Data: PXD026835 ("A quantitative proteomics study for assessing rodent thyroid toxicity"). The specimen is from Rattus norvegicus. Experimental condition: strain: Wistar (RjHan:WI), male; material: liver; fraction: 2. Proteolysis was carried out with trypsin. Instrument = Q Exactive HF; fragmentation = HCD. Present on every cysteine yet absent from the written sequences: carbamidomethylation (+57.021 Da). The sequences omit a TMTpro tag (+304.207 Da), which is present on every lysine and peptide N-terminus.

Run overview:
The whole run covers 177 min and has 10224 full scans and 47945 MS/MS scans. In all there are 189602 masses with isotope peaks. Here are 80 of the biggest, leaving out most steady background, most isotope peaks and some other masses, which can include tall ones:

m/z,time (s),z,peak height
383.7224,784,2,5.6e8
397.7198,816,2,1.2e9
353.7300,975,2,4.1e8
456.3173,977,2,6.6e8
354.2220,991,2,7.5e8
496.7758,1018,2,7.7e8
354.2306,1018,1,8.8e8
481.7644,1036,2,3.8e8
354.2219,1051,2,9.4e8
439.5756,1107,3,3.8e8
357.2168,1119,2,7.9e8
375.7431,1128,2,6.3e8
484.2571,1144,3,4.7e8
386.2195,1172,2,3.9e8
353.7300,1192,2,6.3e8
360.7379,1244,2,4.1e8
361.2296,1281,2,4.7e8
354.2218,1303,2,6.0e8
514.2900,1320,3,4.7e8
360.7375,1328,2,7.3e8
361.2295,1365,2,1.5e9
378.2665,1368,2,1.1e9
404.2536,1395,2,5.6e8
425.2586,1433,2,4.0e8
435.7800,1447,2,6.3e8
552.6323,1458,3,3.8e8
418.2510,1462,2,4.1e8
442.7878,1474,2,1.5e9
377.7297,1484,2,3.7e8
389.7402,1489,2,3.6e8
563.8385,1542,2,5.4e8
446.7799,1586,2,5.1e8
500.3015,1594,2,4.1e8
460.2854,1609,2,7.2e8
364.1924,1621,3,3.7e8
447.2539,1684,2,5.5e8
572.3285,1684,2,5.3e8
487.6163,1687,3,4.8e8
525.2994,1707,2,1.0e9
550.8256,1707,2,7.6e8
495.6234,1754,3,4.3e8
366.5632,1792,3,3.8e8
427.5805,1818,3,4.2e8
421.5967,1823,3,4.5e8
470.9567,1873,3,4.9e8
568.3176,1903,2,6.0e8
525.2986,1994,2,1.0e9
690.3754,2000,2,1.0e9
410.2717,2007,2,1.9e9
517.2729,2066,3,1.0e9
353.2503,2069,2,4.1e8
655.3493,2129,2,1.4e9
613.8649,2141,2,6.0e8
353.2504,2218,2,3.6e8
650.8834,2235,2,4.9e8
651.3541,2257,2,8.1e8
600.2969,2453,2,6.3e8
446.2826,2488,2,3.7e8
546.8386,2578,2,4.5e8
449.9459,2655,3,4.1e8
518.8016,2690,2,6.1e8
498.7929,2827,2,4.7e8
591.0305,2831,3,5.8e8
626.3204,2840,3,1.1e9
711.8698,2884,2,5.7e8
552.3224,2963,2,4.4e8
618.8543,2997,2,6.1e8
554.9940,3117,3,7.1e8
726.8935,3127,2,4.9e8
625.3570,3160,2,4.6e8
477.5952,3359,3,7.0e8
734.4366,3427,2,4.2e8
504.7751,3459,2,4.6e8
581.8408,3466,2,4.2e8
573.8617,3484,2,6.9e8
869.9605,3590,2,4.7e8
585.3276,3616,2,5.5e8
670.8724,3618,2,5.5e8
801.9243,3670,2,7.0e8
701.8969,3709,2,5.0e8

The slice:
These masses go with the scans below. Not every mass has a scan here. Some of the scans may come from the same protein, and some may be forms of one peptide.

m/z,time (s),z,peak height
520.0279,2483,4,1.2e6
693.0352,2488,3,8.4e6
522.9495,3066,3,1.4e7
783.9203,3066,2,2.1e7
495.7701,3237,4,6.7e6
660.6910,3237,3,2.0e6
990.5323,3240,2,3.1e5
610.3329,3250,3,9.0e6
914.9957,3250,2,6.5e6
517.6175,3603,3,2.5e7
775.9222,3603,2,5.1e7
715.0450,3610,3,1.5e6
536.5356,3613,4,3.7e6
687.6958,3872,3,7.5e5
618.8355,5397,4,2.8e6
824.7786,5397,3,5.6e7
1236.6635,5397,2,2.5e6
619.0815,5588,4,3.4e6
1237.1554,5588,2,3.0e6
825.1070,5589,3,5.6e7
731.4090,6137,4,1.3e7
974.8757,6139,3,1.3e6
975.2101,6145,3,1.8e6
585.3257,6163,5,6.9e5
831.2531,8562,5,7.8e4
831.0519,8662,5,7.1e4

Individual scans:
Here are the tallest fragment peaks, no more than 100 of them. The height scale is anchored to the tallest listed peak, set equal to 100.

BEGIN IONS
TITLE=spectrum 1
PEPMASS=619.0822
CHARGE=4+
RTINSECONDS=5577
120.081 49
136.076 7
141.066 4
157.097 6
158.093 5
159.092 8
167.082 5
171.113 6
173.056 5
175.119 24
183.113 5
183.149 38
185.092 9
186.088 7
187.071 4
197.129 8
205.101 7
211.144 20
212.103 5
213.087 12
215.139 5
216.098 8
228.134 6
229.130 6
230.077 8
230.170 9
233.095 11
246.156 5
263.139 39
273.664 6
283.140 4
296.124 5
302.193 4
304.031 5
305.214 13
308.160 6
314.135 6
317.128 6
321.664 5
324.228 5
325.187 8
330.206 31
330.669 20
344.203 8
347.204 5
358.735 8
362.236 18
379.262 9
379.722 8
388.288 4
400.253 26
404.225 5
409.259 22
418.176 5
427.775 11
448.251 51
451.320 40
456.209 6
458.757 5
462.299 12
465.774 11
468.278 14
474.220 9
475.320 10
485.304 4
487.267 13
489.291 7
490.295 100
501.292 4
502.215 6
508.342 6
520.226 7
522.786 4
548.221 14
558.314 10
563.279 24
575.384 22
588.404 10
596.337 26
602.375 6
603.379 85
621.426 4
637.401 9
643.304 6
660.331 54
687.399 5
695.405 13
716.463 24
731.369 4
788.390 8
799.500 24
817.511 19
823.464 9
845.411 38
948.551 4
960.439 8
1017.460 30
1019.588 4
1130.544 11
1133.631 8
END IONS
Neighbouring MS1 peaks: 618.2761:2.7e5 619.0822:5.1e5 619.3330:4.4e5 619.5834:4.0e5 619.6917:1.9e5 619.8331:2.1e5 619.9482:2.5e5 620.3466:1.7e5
Ion assignments:
ion	m/z
y1	175.119
y2	246.156
y3	347.204
y4	448.251
y5	563.279
y6	660.331
y6 2+	330.669
y7	731.369
y8	788.390
y9	845.411
y10	960.439
y11	1017.460
y12	1130.544
b1	362.236
b2	490.295
b3	603.379
b4	716.463
b5	817.511
b6	948.551
b7	1019.588
b8	1133.631
y1-NH3	158.093
y2-NH3	229.130
y6-NH3	643.304
y6-H2O 2+	321.664
b5-H2O	799.500
a2	462.299
a3	575.384
internal IG	171.113
internal GN(deam)	173.056
internal PI-CO	183.149
internal PD-CO	185.092
internal AN	186.088
internal LT-H2O	197.129
internal TM-CO	205.101
internal PI	211.144
internal NP	212.103
internal PD	213.087
internal LT	215.139
internal GN(deam)G	230.077
internal TM	233.095
internal ANP	283.140
internal PDT-H2O	296.124
internal PDT	314.135
internal MAN	317.128
internal PII	324.228
internal NPI	325.187
internal TMAN	418.176
tag ion	305.214
Interpretation: GQILTMANPIIGN(deam)GGAPDTTAR (99%)
From: Carbamoyl-phosphate synthase [ammonia], mitochondrial (Cps1, P07756)

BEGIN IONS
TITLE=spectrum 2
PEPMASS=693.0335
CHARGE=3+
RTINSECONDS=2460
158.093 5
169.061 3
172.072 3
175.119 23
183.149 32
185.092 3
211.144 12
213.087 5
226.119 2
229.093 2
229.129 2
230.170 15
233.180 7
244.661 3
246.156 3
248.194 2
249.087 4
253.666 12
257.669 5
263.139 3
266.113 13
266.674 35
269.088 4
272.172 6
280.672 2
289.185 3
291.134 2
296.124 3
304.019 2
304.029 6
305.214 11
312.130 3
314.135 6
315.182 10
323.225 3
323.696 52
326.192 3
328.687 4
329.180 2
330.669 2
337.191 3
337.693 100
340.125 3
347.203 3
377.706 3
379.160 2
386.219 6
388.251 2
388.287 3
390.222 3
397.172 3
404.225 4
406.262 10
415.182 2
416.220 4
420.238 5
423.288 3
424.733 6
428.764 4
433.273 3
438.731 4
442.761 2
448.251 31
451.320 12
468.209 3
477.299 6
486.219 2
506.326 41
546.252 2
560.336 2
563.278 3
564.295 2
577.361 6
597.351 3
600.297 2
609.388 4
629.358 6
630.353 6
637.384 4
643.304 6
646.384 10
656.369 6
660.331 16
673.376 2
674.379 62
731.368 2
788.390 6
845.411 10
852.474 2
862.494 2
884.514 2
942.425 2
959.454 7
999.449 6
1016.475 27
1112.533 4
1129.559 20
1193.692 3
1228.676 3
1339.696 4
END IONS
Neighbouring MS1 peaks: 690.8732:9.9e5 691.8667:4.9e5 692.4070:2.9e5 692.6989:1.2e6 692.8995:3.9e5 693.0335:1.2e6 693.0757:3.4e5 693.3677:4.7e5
Relative to scan 1, the neutral mass is about 396.22 Da lighter. Shared peaks include that scan's y3, y4, y5, y6, y6 2+, y7, y8 and y9.
Ion assignments:
ion	m/z
y1	175.119
y2	246.156
y3	347.203
y4	448.251
y5	563.278
y6	660.331
y6 2+	330.669
y7	731.368
y8	788.390
y9	845.411
y10	959.454
y11	1016.475
y12	1129.559
y14	1339.696
b1	406.262
y1-NH3	158.093
y2-NH3	229.129
y5-NH3	546.252
y6-NH3	643.304
y10-NH3	942.425
y11-NH3	999.449
y12-NH3	1112.533
b3-CH4SO	560.336
b4-CH4SO	674.379
b6-CH4SO	884.514
internal GAP	226.119
internal GNG	229.093
internal PDT-H2O	296.124
internal PDT	314.135
internal PDTT	415.182
internal PDTTA	486.219
tag ion	305.214
Interpretation: TM(ox)ANPIIGNGGAPDTTAR (90%)
From: Carbamoyl-phosphate synthase [ammonia], mitochondrial (Cps1, P07756)

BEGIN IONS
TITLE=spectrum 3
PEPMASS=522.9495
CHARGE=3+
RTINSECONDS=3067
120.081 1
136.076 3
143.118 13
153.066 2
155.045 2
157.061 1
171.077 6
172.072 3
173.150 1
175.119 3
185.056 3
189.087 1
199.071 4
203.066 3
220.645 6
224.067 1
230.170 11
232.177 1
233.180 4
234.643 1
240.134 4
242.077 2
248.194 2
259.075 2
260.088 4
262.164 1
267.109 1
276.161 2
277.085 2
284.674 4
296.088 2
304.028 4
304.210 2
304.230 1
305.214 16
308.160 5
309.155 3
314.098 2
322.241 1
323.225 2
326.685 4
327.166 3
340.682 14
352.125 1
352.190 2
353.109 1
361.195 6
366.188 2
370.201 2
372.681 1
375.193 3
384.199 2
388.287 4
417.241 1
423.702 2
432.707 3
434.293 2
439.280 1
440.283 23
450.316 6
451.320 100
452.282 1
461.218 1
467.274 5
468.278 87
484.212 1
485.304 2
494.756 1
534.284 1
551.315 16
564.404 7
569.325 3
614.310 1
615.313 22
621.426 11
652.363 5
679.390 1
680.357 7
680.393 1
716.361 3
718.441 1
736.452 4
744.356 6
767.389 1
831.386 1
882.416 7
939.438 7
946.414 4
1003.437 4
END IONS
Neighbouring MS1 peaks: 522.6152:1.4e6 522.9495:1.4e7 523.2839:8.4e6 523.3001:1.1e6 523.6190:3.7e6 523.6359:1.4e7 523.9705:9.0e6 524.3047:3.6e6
Ion assignments:
ion	m/z
y1	451.320
y2	564.404
y3	621.426
y4	736.452
b1	468.278
b2	615.313
b3	744.356
b4	831.386
b5	946.414
b6	1003.437
y1-NH3	434.293
y4-H2O	718.441
b2-CH4SO	551.315
b3-CH4SO	680.357
b4-CH4SO	767.389
b5-CH4SO	882.416
b6-CH4SO	939.438
a1	440.283
a3	716.361
internal SD-H2O	185.056
internal SD	203.066
internal SDG-H2O	242.077
internal M(ox)E-H2O	259.075
internal SDG	260.088
internal M(ox)E	277.085
Imm-Y	136.076
tag ion	305.214
Interpretation: YM(ox)ESDGIK (99%)
From: Carbamoyl-phosphate synthase [ammonia], mitochondrial (Cps1, P07756)

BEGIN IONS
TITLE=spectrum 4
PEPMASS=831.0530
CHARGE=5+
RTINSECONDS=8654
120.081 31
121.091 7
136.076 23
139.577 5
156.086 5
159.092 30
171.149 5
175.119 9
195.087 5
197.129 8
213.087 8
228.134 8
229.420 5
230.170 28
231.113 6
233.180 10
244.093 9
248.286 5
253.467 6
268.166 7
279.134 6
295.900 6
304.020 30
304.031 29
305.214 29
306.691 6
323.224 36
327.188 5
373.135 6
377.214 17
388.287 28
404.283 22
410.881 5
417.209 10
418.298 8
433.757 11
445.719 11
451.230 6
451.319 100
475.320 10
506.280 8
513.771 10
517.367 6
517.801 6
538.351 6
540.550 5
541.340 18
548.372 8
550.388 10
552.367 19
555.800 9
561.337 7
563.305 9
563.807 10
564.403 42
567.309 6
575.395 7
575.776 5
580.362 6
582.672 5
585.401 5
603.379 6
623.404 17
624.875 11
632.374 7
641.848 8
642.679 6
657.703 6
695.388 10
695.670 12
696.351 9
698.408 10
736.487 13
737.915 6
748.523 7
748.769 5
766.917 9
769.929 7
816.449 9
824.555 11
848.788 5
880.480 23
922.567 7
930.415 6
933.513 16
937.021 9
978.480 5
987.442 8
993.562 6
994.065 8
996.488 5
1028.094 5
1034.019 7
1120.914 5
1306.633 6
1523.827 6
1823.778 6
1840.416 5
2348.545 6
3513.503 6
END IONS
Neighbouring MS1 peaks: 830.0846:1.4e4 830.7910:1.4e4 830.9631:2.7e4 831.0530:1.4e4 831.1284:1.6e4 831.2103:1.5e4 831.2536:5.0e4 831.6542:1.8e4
Ion assignments:
ion	m/z
y1	451.319
y2	552.367
y3	623.404
y4	736.487
y5	922.567
b5	930.415
b6	987.442
b8 2+	766.917
b9 2+	816.449
b11 2+	880.480
b12 2+	937.021
b13 2+	993.562
internal VAG	228.134
Imm-Y	136.076
Imm-W	159.092
tag ion	305.214
b13 2+ iso1	994.065
Interpretation: YMESDGIKVAGLLVLNYSHDYNHWLATK as its M+1 isotope (80%)
From: Carbamoyl-phosphate synthase [ammonia], mitochondrial (Cps1, P07756), if the peptide is right

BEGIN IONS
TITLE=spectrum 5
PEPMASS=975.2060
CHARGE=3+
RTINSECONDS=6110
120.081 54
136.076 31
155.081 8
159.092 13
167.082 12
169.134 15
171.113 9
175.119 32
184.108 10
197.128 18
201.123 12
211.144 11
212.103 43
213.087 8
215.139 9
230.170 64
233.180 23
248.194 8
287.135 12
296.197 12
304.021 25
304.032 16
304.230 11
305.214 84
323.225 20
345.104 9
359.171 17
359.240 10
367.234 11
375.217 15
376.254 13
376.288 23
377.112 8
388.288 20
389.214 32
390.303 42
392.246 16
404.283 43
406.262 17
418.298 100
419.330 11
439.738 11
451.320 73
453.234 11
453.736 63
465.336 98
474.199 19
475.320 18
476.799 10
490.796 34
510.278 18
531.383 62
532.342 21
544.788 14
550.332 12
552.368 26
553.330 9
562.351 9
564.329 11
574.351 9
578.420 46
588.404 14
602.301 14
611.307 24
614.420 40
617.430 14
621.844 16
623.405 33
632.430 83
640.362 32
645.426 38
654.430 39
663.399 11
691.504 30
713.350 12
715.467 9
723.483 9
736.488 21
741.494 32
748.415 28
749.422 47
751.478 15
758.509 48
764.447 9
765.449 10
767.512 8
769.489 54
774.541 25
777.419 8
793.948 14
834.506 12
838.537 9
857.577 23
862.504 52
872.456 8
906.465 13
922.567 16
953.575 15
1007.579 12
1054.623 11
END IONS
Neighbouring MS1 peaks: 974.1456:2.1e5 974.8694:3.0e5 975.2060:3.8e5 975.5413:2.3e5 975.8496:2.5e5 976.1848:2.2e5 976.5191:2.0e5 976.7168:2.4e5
Ion assignments:
ion	m/z
y1	451.320
y2	552.368
y3	623.405
y4	736.488
y5	922.567
b1	404.283
b2	475.320
b3	532.342
b4	645.426
b5	758.509
b6	857.577
b12 2+	793.948
a1	376.288
a4	617.430
Imm-Y	136.076
Imm-W	159.092
tag ion	305.214
Interpretation: VAGLLVLNYSHDYN(deam)HWLATK (55%); VAGLLVLNYSHDYNHWLATK as its M+1 isotope (30%)
The extra dalton could be deamidation or an isotope peak.
From: Carbamoyl-phosphate synthase [ammonia], mitochondrial (Cps1, P07756)

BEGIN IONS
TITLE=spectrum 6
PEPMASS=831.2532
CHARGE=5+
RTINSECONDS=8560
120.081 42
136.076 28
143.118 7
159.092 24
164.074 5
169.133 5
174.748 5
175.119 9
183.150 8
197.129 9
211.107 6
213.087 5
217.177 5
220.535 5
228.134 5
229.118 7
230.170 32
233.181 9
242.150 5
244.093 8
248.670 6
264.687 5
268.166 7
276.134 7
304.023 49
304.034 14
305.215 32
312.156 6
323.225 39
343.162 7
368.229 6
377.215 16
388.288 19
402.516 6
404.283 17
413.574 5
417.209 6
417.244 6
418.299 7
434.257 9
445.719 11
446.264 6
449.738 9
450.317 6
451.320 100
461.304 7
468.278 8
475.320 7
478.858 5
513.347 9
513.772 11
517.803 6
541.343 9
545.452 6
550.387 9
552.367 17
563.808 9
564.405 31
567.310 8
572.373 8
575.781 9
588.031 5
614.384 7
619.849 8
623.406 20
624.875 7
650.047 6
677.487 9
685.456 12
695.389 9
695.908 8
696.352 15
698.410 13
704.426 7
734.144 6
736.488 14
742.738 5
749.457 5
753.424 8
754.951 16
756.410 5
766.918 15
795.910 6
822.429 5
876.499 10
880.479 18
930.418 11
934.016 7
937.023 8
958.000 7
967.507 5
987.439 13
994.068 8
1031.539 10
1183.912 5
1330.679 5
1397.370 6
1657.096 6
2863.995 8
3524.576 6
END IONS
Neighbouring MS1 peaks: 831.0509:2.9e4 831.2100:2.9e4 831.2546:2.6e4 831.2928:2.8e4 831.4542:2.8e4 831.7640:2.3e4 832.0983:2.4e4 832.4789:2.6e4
Ion assignments:
ion	m/z
y1	451.320
y2	552.367
y3	623.406
y4	736.488
b1	468.278
b5	930.418
b6	987.439
b8 2+	766.918
b11 2+	880.479
b12 2+	937.023
internal VAG	228.134
internal AGL	242.150
Imm-Y	136.076
Imm-W	159.092
tag ion	305.215
Interpretation: YMESDGIKVAGLLVLNYSHDYNHWLATK as its M+2 isotope (90%)
From: Carbamoyl-phosphate synthase [ammonia], mitochondrial (Cps1, P07756)

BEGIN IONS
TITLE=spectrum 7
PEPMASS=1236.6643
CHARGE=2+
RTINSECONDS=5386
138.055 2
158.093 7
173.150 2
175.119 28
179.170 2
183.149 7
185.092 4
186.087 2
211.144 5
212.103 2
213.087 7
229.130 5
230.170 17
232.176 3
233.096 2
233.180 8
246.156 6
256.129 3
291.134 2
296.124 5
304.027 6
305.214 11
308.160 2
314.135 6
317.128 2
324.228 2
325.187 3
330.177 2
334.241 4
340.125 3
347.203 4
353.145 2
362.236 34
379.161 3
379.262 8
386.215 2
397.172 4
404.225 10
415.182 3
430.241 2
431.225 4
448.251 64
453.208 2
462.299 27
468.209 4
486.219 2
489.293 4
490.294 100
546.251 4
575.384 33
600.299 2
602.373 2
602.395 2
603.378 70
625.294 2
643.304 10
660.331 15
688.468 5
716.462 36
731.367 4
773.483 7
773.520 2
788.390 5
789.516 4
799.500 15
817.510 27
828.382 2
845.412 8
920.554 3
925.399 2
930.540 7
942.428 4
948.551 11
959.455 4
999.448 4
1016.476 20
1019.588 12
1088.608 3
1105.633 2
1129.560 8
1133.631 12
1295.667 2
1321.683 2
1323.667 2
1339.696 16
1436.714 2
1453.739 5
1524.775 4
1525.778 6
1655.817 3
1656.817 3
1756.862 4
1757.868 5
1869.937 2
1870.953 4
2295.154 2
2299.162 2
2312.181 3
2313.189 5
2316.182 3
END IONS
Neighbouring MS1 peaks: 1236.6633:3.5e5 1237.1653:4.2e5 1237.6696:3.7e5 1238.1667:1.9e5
Relative to scan 1, the neutral mass is about 0.99 Da lighter. The peaks in common include that scan's y1, y2, y3, y4, y6, y7, y8 and y9. Moved by the same mass: scan 1's y10 to 959.455, y11 to 1016.476, y12 to 1129.560.
Ion assignments:
ion	m/z
y1	175.119
y2	246.156
y3	347.203
y4	448.251
y6	660.331
y7	731.367
y8	788.390
y9	845.412
y10	959.455
y11	1016.476
y12	1129.560
y14	1339.696
y15	1453.739
y16	1524.775
y17	1655.817
y18	1756.862
y19	1869.937
b1	362.236
b2	490.294
b3	603.378
b4	716.462
b5	817.510
b6	948.551
b7	1019.588
b8	1133.631
y1-NH3	158.093
y2-NH3	229.130
y3-NH3	330.177
y4-H2O	430.241
y4-NH3	431.225
y5-NH3	546.251
y6-NH3	643.304
y9-NH3	828.382
y10-NH3	942.428
y11-NH3	999.448
y14-H2O	1321.683
y15-NH3	1436.714
b5-H2O	799.500
b6-H2O	930.540
a1	334.241
a2	462.299
a3	575.384
a4	688.468
a5	789.516
a6	920.554
a8	1105.633
internal PI-CO	183.149
internal PD-CO	185.092
internal AN	186.087
internal PI	211.144
internal NP	212.103
internal PD	213.087
internal TM	233.096
internal PDT-H2O	296.124
internal PDT	314.135
internal MAN	317.128
internal PII	324.228
internal NPI	325.187
internal PDTT	415.182
internal PDTTA	486.219
tag ion	305.214
y16 iso1	1525.778
y17 iso1	1656.817
y18 iso1	1757.868
Interpretation: GQILTMANPIIGNGGAPDTTAR (99%)
From: Carbamoyl-phosphate synthase [ammonia], mitochondrial (Cps1, P07756)

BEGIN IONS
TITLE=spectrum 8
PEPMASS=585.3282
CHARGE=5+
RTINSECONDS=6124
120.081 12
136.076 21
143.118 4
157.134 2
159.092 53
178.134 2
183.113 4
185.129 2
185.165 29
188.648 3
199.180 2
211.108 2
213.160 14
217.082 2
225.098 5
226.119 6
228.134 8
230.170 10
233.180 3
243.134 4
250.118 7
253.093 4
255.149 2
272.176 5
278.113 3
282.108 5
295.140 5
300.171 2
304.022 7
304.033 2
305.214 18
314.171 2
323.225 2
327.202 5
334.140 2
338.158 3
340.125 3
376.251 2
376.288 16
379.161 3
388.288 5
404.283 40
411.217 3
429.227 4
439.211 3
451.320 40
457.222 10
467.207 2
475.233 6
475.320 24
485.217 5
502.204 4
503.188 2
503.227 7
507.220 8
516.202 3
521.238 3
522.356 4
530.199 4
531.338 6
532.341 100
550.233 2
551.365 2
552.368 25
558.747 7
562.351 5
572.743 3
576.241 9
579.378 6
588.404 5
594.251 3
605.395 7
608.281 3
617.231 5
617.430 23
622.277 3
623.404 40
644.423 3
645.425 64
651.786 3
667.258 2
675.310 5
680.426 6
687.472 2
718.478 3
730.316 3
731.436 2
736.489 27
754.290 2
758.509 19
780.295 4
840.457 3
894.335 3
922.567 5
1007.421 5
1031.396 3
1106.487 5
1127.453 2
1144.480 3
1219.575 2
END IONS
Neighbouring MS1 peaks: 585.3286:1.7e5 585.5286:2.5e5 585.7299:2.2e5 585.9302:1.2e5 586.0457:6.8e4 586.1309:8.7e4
Ion assignments:
ion	m/z
y1	451.320
y2	552.368
y3	623.404
y4	736.489
y5	922.567
y19 3+	840.457
b1	404.283
b2	475.320
b3	532.341
b4	645.425
b5	758.509
y3-H2O	605.395
y4-H2O	718.478
a1	376.288
a4	617.430
internal LA-CO	157.134
internal LA	185.129
internal LV-CO	185.165
internal LV	213.160
internal SH	225.098
internal LN	228.134
internal NY-CO	250.118
internal HD	253.093
internal WL-CO	272.176
internal NY	278.113
internal WL	300.171
internal VLN	327.202
internal SHD	340.125
internal NYSH	502.204
internal YSHD	503.188
internal HDYN	530.199
Imm-Y	136.076
Imm-W	159.092
tag ion	305.214
Interpretation: VAGLLVLNYSHDYNHWLATK (99%)
From: Carbamoyl-phosphate synthase [ammonia], mitochondrial (Cps1, P07756)

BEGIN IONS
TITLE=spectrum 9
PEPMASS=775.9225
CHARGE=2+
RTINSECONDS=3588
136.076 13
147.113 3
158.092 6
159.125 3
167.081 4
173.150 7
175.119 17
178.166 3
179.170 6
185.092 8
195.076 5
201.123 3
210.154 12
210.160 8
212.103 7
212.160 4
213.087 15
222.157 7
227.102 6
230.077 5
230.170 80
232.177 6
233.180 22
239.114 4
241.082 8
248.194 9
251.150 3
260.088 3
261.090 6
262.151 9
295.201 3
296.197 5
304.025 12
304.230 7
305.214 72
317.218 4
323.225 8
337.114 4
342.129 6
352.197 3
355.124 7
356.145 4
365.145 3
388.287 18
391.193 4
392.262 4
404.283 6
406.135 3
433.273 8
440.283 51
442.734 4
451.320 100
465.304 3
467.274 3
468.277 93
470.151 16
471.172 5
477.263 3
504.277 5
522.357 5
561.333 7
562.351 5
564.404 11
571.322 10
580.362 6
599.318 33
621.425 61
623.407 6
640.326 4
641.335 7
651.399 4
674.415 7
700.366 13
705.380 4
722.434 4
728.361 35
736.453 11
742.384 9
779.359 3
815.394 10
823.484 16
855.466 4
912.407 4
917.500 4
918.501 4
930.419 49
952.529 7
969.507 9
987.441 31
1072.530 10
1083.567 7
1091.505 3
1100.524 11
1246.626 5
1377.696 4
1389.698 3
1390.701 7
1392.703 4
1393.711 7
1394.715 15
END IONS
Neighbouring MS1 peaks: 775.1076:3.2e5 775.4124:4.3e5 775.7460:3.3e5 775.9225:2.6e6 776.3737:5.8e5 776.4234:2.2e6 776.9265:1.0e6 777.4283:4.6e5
Against scan 3, the neutral mass is about 16.00 Da lighter. The peaks in common include scan 3's b1, y1, y2, y3 and y4. Shifted by that mass: scan 3's b2 to 599.318, b3 to 728.361, b4 to 815.394, b5 to 930.419, b6 to 987.441.
Ion assignments:
ion	m/z
y1	451.320
y2	564.404
y3	621.425
y4	736.453
y5	823.484
y6	952.529
y7	1083.567
b1	468.277
b2	599.318
b3	728.361
b4	815.394
b5	930.419
b6	987.441
b7	1100.524
b5-H2O	912.407
a1	440.283
a2	571.322
a3	700.366
a7	1072.530
internal SDG	260.088
internal ME	261.090
Imm-Y	136.076
tag ion	305.214
Interpretation: YMESDGIK (99%)
From: Carbamoyl-phosphate synthase [ammonia], mitochondrial (Cps1, P07756)

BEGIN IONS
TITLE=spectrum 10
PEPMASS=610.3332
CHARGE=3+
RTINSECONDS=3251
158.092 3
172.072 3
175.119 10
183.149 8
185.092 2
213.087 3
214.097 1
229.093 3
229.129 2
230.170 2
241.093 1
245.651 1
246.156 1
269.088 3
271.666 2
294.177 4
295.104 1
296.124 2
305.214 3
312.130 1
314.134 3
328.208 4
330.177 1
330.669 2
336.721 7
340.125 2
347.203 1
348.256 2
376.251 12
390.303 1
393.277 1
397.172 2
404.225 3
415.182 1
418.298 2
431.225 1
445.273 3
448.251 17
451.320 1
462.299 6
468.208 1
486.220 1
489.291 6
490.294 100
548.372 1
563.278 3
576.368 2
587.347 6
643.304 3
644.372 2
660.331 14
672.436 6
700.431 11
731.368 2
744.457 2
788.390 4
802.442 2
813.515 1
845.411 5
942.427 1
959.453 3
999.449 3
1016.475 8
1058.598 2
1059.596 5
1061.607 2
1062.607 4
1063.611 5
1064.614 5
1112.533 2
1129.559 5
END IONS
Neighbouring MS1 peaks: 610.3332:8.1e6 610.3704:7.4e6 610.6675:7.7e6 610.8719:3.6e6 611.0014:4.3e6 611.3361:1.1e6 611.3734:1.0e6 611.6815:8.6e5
Relative to scan 7, the neutral mass is about 643.34 Da lighter. The peaks in common include scan 7's y4, y6, y7, y8, y9, y10, y11 and y12. Shifted by that mass: scan 7's b7 to 376.251 (b1 here), b8 to 490.294 (b2 here).
Ion assignments:
ion	m/z
y1	175.119
y2	246.156
y3	347.203
y4	448.251
y5	563.278
y6	660.331
y6 2+	330.669
y7	731.368
y8	788.390
y9	845.411
y10	959.453
y11	1016.475
y12	1129.559
b1	376.251
b2	490.294
b3	587.347
b4	700.431
b5	813.515
y1-NH3	158.092
y2-NH3	229.129
y3-NH3	330.177
y4-NH3	431.225
y6-NH3	643.304
y10-NH3	942.427
y11-NH3	999.449
y12-NH3	1112.533
a1	348.256
a2	462.299
a4	672.436
internal GN	172.072
internal PD-CO	185.092
internal PD	213.087
internal GNG	229.093
internal PDT-H2O	296.124
internal PDT	314.134
internal PDTT	415.182
internal PDTTA	486.220
tag ion	305.214
Interpretation: ANPIIGNGGAPDTTAR (99%)
From: Carbamoyl-phosphate synthase [ammonia], mitochondrial (Cps1, P07756)

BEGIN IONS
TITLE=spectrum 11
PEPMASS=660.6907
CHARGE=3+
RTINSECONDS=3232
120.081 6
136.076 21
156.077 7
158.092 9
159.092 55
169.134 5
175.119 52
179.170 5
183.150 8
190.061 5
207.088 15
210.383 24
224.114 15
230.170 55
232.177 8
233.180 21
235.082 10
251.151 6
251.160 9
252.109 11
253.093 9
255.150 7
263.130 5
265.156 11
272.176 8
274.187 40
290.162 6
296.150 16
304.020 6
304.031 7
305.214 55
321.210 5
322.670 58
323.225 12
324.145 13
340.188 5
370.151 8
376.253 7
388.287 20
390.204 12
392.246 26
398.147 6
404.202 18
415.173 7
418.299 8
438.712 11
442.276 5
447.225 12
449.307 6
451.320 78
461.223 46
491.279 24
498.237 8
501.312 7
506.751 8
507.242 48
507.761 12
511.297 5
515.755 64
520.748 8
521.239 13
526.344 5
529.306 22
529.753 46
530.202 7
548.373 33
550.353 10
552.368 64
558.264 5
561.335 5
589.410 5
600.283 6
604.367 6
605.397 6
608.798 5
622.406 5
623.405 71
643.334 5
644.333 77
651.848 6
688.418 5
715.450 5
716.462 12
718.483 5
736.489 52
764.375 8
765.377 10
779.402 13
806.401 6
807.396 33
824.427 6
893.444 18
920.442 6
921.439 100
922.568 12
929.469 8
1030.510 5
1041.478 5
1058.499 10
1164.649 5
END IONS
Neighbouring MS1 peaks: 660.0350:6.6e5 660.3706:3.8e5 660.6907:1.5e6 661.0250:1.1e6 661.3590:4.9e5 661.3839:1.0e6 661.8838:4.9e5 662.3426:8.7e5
Relative to scan 8, the neutral mass is about 942.55 Da lighter. The peaks in common include that scan's y1, y2, y3, y4 and y5.
Ion assignments:
ion	m/z
y1	451.320
y2	552.368
y3	623.405
y4	736.489
y5	922.568
b1	392.246
b2	529.306
b2 2+	265.156
b3	644.333
b3 2+	322.670
b4	807.396
b4 2+	404.202
b5	921.439
b5 2+	461.223
b6	1058.499
b6 2+	529.753
b10 2+	765.377
y3-H2O	605.397
y4-H2O	718.483
b2-H2O	511.297
b6-NH3	1041.478
b6-H2O 2+	520.748
b6-NH3 2+	521.239
a2	501.312
a4	779.402
a5	893.444
a6	1030.510
internal NH-CO	224.114
internal NH	252.109
internal HD	253.093
internal HW-CO	296.150
internal HW	324.145
internal YNH	415.173
internal HDYN	530.202
Imm-Y	136.076
Imm-W	159.092
tag ion	305.214
Interpretation: SHDYNHWLATK (99%)
From: Carbamoyl-phosphate synthase [ammonia], mitochondrial (Cps1, P07756)

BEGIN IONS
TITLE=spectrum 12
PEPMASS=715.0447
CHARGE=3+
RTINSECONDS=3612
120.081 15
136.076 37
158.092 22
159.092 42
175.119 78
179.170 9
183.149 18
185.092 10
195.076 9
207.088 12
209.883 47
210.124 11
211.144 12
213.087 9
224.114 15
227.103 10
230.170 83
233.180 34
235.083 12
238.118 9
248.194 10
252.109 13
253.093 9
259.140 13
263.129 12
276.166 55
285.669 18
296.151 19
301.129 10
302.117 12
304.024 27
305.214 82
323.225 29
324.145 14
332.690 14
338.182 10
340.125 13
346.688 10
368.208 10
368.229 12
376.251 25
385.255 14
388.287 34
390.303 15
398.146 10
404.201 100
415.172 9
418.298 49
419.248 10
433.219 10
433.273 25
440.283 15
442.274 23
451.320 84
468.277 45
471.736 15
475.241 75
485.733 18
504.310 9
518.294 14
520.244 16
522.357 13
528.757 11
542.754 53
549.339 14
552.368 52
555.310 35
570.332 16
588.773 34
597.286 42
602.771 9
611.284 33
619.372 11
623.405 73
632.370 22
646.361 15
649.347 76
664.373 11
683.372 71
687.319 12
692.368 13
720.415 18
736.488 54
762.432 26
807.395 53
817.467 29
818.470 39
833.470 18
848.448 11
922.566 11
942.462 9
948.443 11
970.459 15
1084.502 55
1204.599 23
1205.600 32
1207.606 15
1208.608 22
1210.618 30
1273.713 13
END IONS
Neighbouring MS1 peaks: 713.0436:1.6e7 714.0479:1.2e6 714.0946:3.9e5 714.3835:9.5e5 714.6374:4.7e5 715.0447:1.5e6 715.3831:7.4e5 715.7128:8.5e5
Relative to scan 11, the neutral mass is about 163.06 Da heavier. Shared peaks include that scan's y1, y2, y3, y4 and y5. Moved by the same mass, divided by the ion's charge: scan 11's b1 to 555.310 (b2 here), b2 to 692.368 (b3 here), b2 2+ to 346.688 (b3 2+ here), b3 to 807.395 (b4 here), b3 2+ to 404.201 (b4 2+ here).
Ion assignments:
ion	m/z
y1	451.320
y2	552.368
y3	623.405
y4	736.488
y5	922.566
b1	468.277
b2	555.310
b3	692.368
b3 2+	346.688
b4	807.395
b4 2+	404.201
b5	970.459
b5 2+	485.733
b6	1084.502
b6 2+	542.754
b7 2+	611.284
b7-NH3 2+	602.771
a1	440.283
a3	664.373
a5	942.462
internal SHD	340.125
internal YNH	415.172
Imm-Y	136.076
Imm-W	159.092
tag ion	305.214
Interpretation: YSHDYNHWLATK (99%)
From: Carbamoyl-phosphate synthase [ammonia], mitochondrial (Cps1, P07756)

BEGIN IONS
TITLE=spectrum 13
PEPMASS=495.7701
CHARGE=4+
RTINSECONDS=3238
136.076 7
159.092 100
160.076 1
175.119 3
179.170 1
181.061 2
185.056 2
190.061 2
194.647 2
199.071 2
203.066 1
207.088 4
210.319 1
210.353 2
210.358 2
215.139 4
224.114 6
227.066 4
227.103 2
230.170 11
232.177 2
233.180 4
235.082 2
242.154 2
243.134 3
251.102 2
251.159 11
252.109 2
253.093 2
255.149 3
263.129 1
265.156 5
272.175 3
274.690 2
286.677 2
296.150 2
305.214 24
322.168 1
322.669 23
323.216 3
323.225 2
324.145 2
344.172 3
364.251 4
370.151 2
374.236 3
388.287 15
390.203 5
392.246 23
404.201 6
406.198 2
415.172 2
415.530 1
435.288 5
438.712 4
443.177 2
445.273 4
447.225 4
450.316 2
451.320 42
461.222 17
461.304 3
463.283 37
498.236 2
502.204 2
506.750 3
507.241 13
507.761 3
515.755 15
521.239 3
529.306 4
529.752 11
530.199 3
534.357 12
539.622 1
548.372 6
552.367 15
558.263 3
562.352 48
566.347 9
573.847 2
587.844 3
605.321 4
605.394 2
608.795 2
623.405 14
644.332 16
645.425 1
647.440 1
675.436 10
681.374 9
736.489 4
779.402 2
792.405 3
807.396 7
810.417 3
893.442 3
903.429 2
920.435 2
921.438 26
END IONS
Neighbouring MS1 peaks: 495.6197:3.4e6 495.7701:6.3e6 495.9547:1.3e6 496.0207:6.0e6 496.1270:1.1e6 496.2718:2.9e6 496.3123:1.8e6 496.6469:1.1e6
Same neutral mass as scan 11, at another charge and at about the same time. Recurring here: scan 11's b4 2+, b5, b5 2+, b6 2+, y1, y2, y3 and y4.
Ion assignments:
ion	m/z
y1	451.320
y2	552.367
y3	623.405
y4	736.489
b1	392.246
b2	529.306
b2 2+	265.156
b3	644.332
b3 2+	322.669
b4	807.396
b4 2+	404.201
b5	921.438
b5 2+	461.222
b6 2+	529.752
b7 3+	415.530
y2-H2O	534.357
y3-H2O	605.394
b5-H2O	903.429
b6-NH3 2+	521.239
a1	364.251
a4	779.402
a5	893.442
internal NH-CO	224.114
internal NH	252.109
internal HD	253.093
internal HW-CO	296.150
internal HW	324.145
internal YNH	415.172
internal HDYN	530.199
Imm-Y	136.076
Imm-W	159.092
tag ion	305.214
Interpretation: SHDYNHWLATK (99%)
From: Carbamoyl-phosphate synthase [ammonia], mitochondrial (Cps1, P07756)

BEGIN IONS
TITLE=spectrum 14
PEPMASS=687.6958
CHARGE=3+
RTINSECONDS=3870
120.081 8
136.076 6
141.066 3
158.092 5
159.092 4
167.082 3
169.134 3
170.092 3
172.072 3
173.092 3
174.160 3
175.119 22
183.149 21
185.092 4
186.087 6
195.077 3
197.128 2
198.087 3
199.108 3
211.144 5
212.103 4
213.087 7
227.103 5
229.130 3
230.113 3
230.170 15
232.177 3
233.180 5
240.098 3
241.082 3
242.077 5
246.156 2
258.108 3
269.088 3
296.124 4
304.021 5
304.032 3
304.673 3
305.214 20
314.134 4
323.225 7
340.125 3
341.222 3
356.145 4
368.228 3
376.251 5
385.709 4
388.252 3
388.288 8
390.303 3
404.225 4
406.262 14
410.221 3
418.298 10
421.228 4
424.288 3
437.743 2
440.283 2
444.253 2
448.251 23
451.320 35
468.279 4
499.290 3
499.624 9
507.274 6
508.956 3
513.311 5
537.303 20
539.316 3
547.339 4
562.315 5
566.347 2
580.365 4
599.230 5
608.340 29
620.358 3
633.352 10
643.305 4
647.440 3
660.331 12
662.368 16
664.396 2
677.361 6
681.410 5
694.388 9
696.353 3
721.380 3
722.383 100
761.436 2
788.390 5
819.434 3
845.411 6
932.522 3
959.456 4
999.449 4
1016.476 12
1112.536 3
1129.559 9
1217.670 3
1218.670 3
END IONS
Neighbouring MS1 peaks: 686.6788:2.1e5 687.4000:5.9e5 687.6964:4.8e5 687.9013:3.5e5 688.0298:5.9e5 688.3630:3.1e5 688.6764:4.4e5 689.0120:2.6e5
Compared with scan 2, the neutral mass is about 16.01 Da lighter. The peaks in common include scan 2's y2, y4, y6, y8, y9, y10, y11 and y12.
Ion assignments:
ion	m/z
y1	175.119
y2	246.156
y4	448.251
y6	660.331
y8	788.390
y9	845.411
y10	959.456
y11	1016.476
y12	1129.559
b1	406.262
b2	537.303
b3	608.340
b4	722.383
b5	819.434
b6	932.522
y1-NH3	158.092
y2-NH3	229.130
y6-NH3	643.305
y11-NH3	999.449
y12-NH3	1112.536
a4	694.388
internal GN	172.072
internal TA	173.092
internal PI-CO	183.149
internal PD-CO	185.092
internal AN	186.087
internal PI	211.144
internal NP	212.103
internal PD	213.087
internal PDT-H2O	296.124
internal PDT	314.134
tag ion	305.214
Interpretation: TMANPIIGNGGAPDTTAR (99%)
From: Carbamoyl-phosphate synthase [ammonia], mitochondrial (Cps1, P07756)

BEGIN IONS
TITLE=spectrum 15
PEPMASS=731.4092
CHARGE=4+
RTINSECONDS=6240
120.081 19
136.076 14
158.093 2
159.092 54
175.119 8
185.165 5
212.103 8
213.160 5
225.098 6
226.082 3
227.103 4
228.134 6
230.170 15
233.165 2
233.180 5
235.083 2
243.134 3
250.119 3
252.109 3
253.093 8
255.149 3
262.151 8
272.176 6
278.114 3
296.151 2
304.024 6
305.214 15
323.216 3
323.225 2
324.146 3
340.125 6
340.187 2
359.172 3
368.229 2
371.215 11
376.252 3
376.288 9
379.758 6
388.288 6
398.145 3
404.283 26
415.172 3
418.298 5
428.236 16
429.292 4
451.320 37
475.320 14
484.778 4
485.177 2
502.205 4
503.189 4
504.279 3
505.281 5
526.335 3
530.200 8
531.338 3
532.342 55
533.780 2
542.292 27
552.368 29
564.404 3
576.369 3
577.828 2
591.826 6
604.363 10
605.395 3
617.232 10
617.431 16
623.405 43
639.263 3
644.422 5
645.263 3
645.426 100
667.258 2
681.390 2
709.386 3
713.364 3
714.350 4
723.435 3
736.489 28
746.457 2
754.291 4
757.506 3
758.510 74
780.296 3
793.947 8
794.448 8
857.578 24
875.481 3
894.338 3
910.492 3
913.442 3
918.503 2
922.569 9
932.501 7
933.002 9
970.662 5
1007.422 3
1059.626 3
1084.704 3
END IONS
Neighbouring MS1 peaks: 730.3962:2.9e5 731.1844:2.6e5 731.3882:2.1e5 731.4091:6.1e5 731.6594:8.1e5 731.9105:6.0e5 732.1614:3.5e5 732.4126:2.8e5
The same neutral mass as scan 8, at another charge, but 2 min later. Shared peaks include that scan's b3, b4, b5, y1, y2, y3, y4 and y5.
Ion assignments:
ion	m/z
y1	451.320
y2	552.368
y3	623.405
y4	736.489
y5	922.569
y6	1059.626
b1	404.283
b2	475.320
b3	532.342
b4	645.426
b5	758.510
b6	857.578
b7	970.662
b8	1084.704
b12 2+	793.947
b13 2+	875.481
b14 2+	932.501
y3-H2O	605.395
a1	376.288
a4	617.431
internal LV-CO	185.165
internal LV	213.160
internal SH	225.098
internal LN	228.134
internal NY-CO	250.119
internal NH	252.109
internal HD	253.093
internal NY	278.114
internal HW-CO	296.151
internal HW	324.146
internal SHD	340.125
internal YNH	415.172
internal NYSH	502.205
internal YSHD	503.189
internal HDYN	530.200
Imm-Y	136.076
Imm-W	159.092
tag ion	305.214
b12 2+ iso1	794.448
b14 2+ iso1	933.002
Interpretation: VAGLLVLNYSHDYNHWLATK (99%)
From: Carbamoyl-phosphate synthase [ammonia], mitochondrial (Cps1, P07756)

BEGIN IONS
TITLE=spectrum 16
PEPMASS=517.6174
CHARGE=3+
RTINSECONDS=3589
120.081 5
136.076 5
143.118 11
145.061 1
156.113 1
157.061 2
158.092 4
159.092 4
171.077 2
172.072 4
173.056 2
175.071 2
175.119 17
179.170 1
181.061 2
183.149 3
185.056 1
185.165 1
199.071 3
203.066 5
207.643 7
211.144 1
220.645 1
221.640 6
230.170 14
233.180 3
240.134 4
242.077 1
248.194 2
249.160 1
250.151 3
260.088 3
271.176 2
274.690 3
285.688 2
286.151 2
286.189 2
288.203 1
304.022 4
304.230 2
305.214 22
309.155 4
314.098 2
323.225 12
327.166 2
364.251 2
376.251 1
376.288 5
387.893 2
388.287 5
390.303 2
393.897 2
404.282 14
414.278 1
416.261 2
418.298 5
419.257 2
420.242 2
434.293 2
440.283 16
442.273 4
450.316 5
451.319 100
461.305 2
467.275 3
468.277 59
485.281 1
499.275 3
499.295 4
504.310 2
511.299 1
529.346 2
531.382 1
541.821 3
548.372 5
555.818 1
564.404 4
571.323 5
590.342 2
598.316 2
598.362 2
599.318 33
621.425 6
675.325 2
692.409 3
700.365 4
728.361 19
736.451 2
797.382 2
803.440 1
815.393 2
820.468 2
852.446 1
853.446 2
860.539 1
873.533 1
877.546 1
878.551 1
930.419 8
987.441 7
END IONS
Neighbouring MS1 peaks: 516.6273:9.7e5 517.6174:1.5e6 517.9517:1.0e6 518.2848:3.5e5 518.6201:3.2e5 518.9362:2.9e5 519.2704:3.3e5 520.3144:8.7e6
The same neutral mass as scan 9, in a different charge state and at about the same time. Shared peaks include that scan's b3, b4, b5, b6, y1, y2, y3 and y4.
Ion assignments:
ion	m/z
y1	451.319
y2	564.404
y3	621.425
y4	736.451
b1	468.277
b2	599.318
b3	728.361
b4	815.393
b5	930.419
b6	987.441
y1-NH3	434.293
b4-H2O	797.382
a1	440.283
a2	571.323
a3	700.365
internal DG-CO	145.061
internal DG	173.056
internal SD-CO	175.071
internal SD-H2O	185.056
internal SD	203.066
internal SDG-H2O	242.077
internal SDG	260.088
Imm-Y	136.076
tag ion	305.214
Interpretation: YMESDGIK (99%)
From: Carbamoyl-phosphate synthase [ammonia], mitochondrial (Cps1, P07756)

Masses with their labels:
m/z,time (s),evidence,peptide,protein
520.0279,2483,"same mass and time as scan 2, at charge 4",TM(ox)ANPIIGNGGAPDTTAR,Cps1
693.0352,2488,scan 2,TM(ox)ANPIIGNGGAPDTTAR,Cps1
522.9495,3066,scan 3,YM(ox)ESDGIK,Cps1
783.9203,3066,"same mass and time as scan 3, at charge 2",YM(ox)ESDGIK,Cps1
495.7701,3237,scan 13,SHDYNHWLATK,Cps1
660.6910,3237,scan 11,SHDYNHWLATK,Cps1
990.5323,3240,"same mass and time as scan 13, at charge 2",SHDYNHWLATK,Cps1
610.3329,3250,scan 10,ANPIIGNGGAPDTTAR,Cps1
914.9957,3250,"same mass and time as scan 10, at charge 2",ANPIIGNGGAPDTTAR,Cps1
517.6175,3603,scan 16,YMESDGIK,Cps1
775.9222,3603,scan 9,YMESDGIK,Cps1
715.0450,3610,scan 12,YSHDYNHWLATK,Cps1
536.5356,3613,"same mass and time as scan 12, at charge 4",YSHDYNHWLATK,Cps1
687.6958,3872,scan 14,TMANPIIGNGGAPDTTAR,Cps1
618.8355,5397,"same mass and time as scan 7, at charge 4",GQILTMANPIIGNGGAPDTTAR,Cps1
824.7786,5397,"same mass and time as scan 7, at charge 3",GQILTMANPIIGNGGAPDTTAR,Cps1
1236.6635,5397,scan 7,GQILTMANPIIGNGGAPDTTAR,Cps1
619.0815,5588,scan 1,GQILTMANPIIGN(deam)GGAPDTTAR,Cps1
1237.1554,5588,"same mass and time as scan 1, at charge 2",GQILTMANPIIGN(deam)GGAPDTTAR,Cps1
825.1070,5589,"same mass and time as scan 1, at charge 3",GQILTMANPIIGN(deam)GGAPDTTAR,Cps1
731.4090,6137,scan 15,VAGLLVLNYSHDYNHWLATK,Cps1
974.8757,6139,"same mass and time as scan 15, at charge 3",VAGLLVLNYSHDYNHWLATK,Cps1
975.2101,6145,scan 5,VAGLLVLNYSHDYN(deam)HWLATK (uncertain),Cps1
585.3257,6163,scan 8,VAGLLVLNYSHDYNHWLATK,Cps1
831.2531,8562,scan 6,YMESDGIKVAGLLVLNYSHDYNHWLATK as its M+2 isotope,Cps1
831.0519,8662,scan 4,YMESDGIKVAGLLVLNYSHDYNHWLATK as its M+1 isotope (uncertain),"Cps1, if the peptide is right"

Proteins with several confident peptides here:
- Scans 1, 2, 3, 5, 6, 7, 8, 9, 10, 11, 12, 13, 14, 15 and 16: 8 peptides of Carbamoyl-phosphate synthase [ammonia], mitochondrial (Cps1, P07756). These scans cover residues 91-112 and 120-147 of its 1500 residues. Scan 4 may belong here too.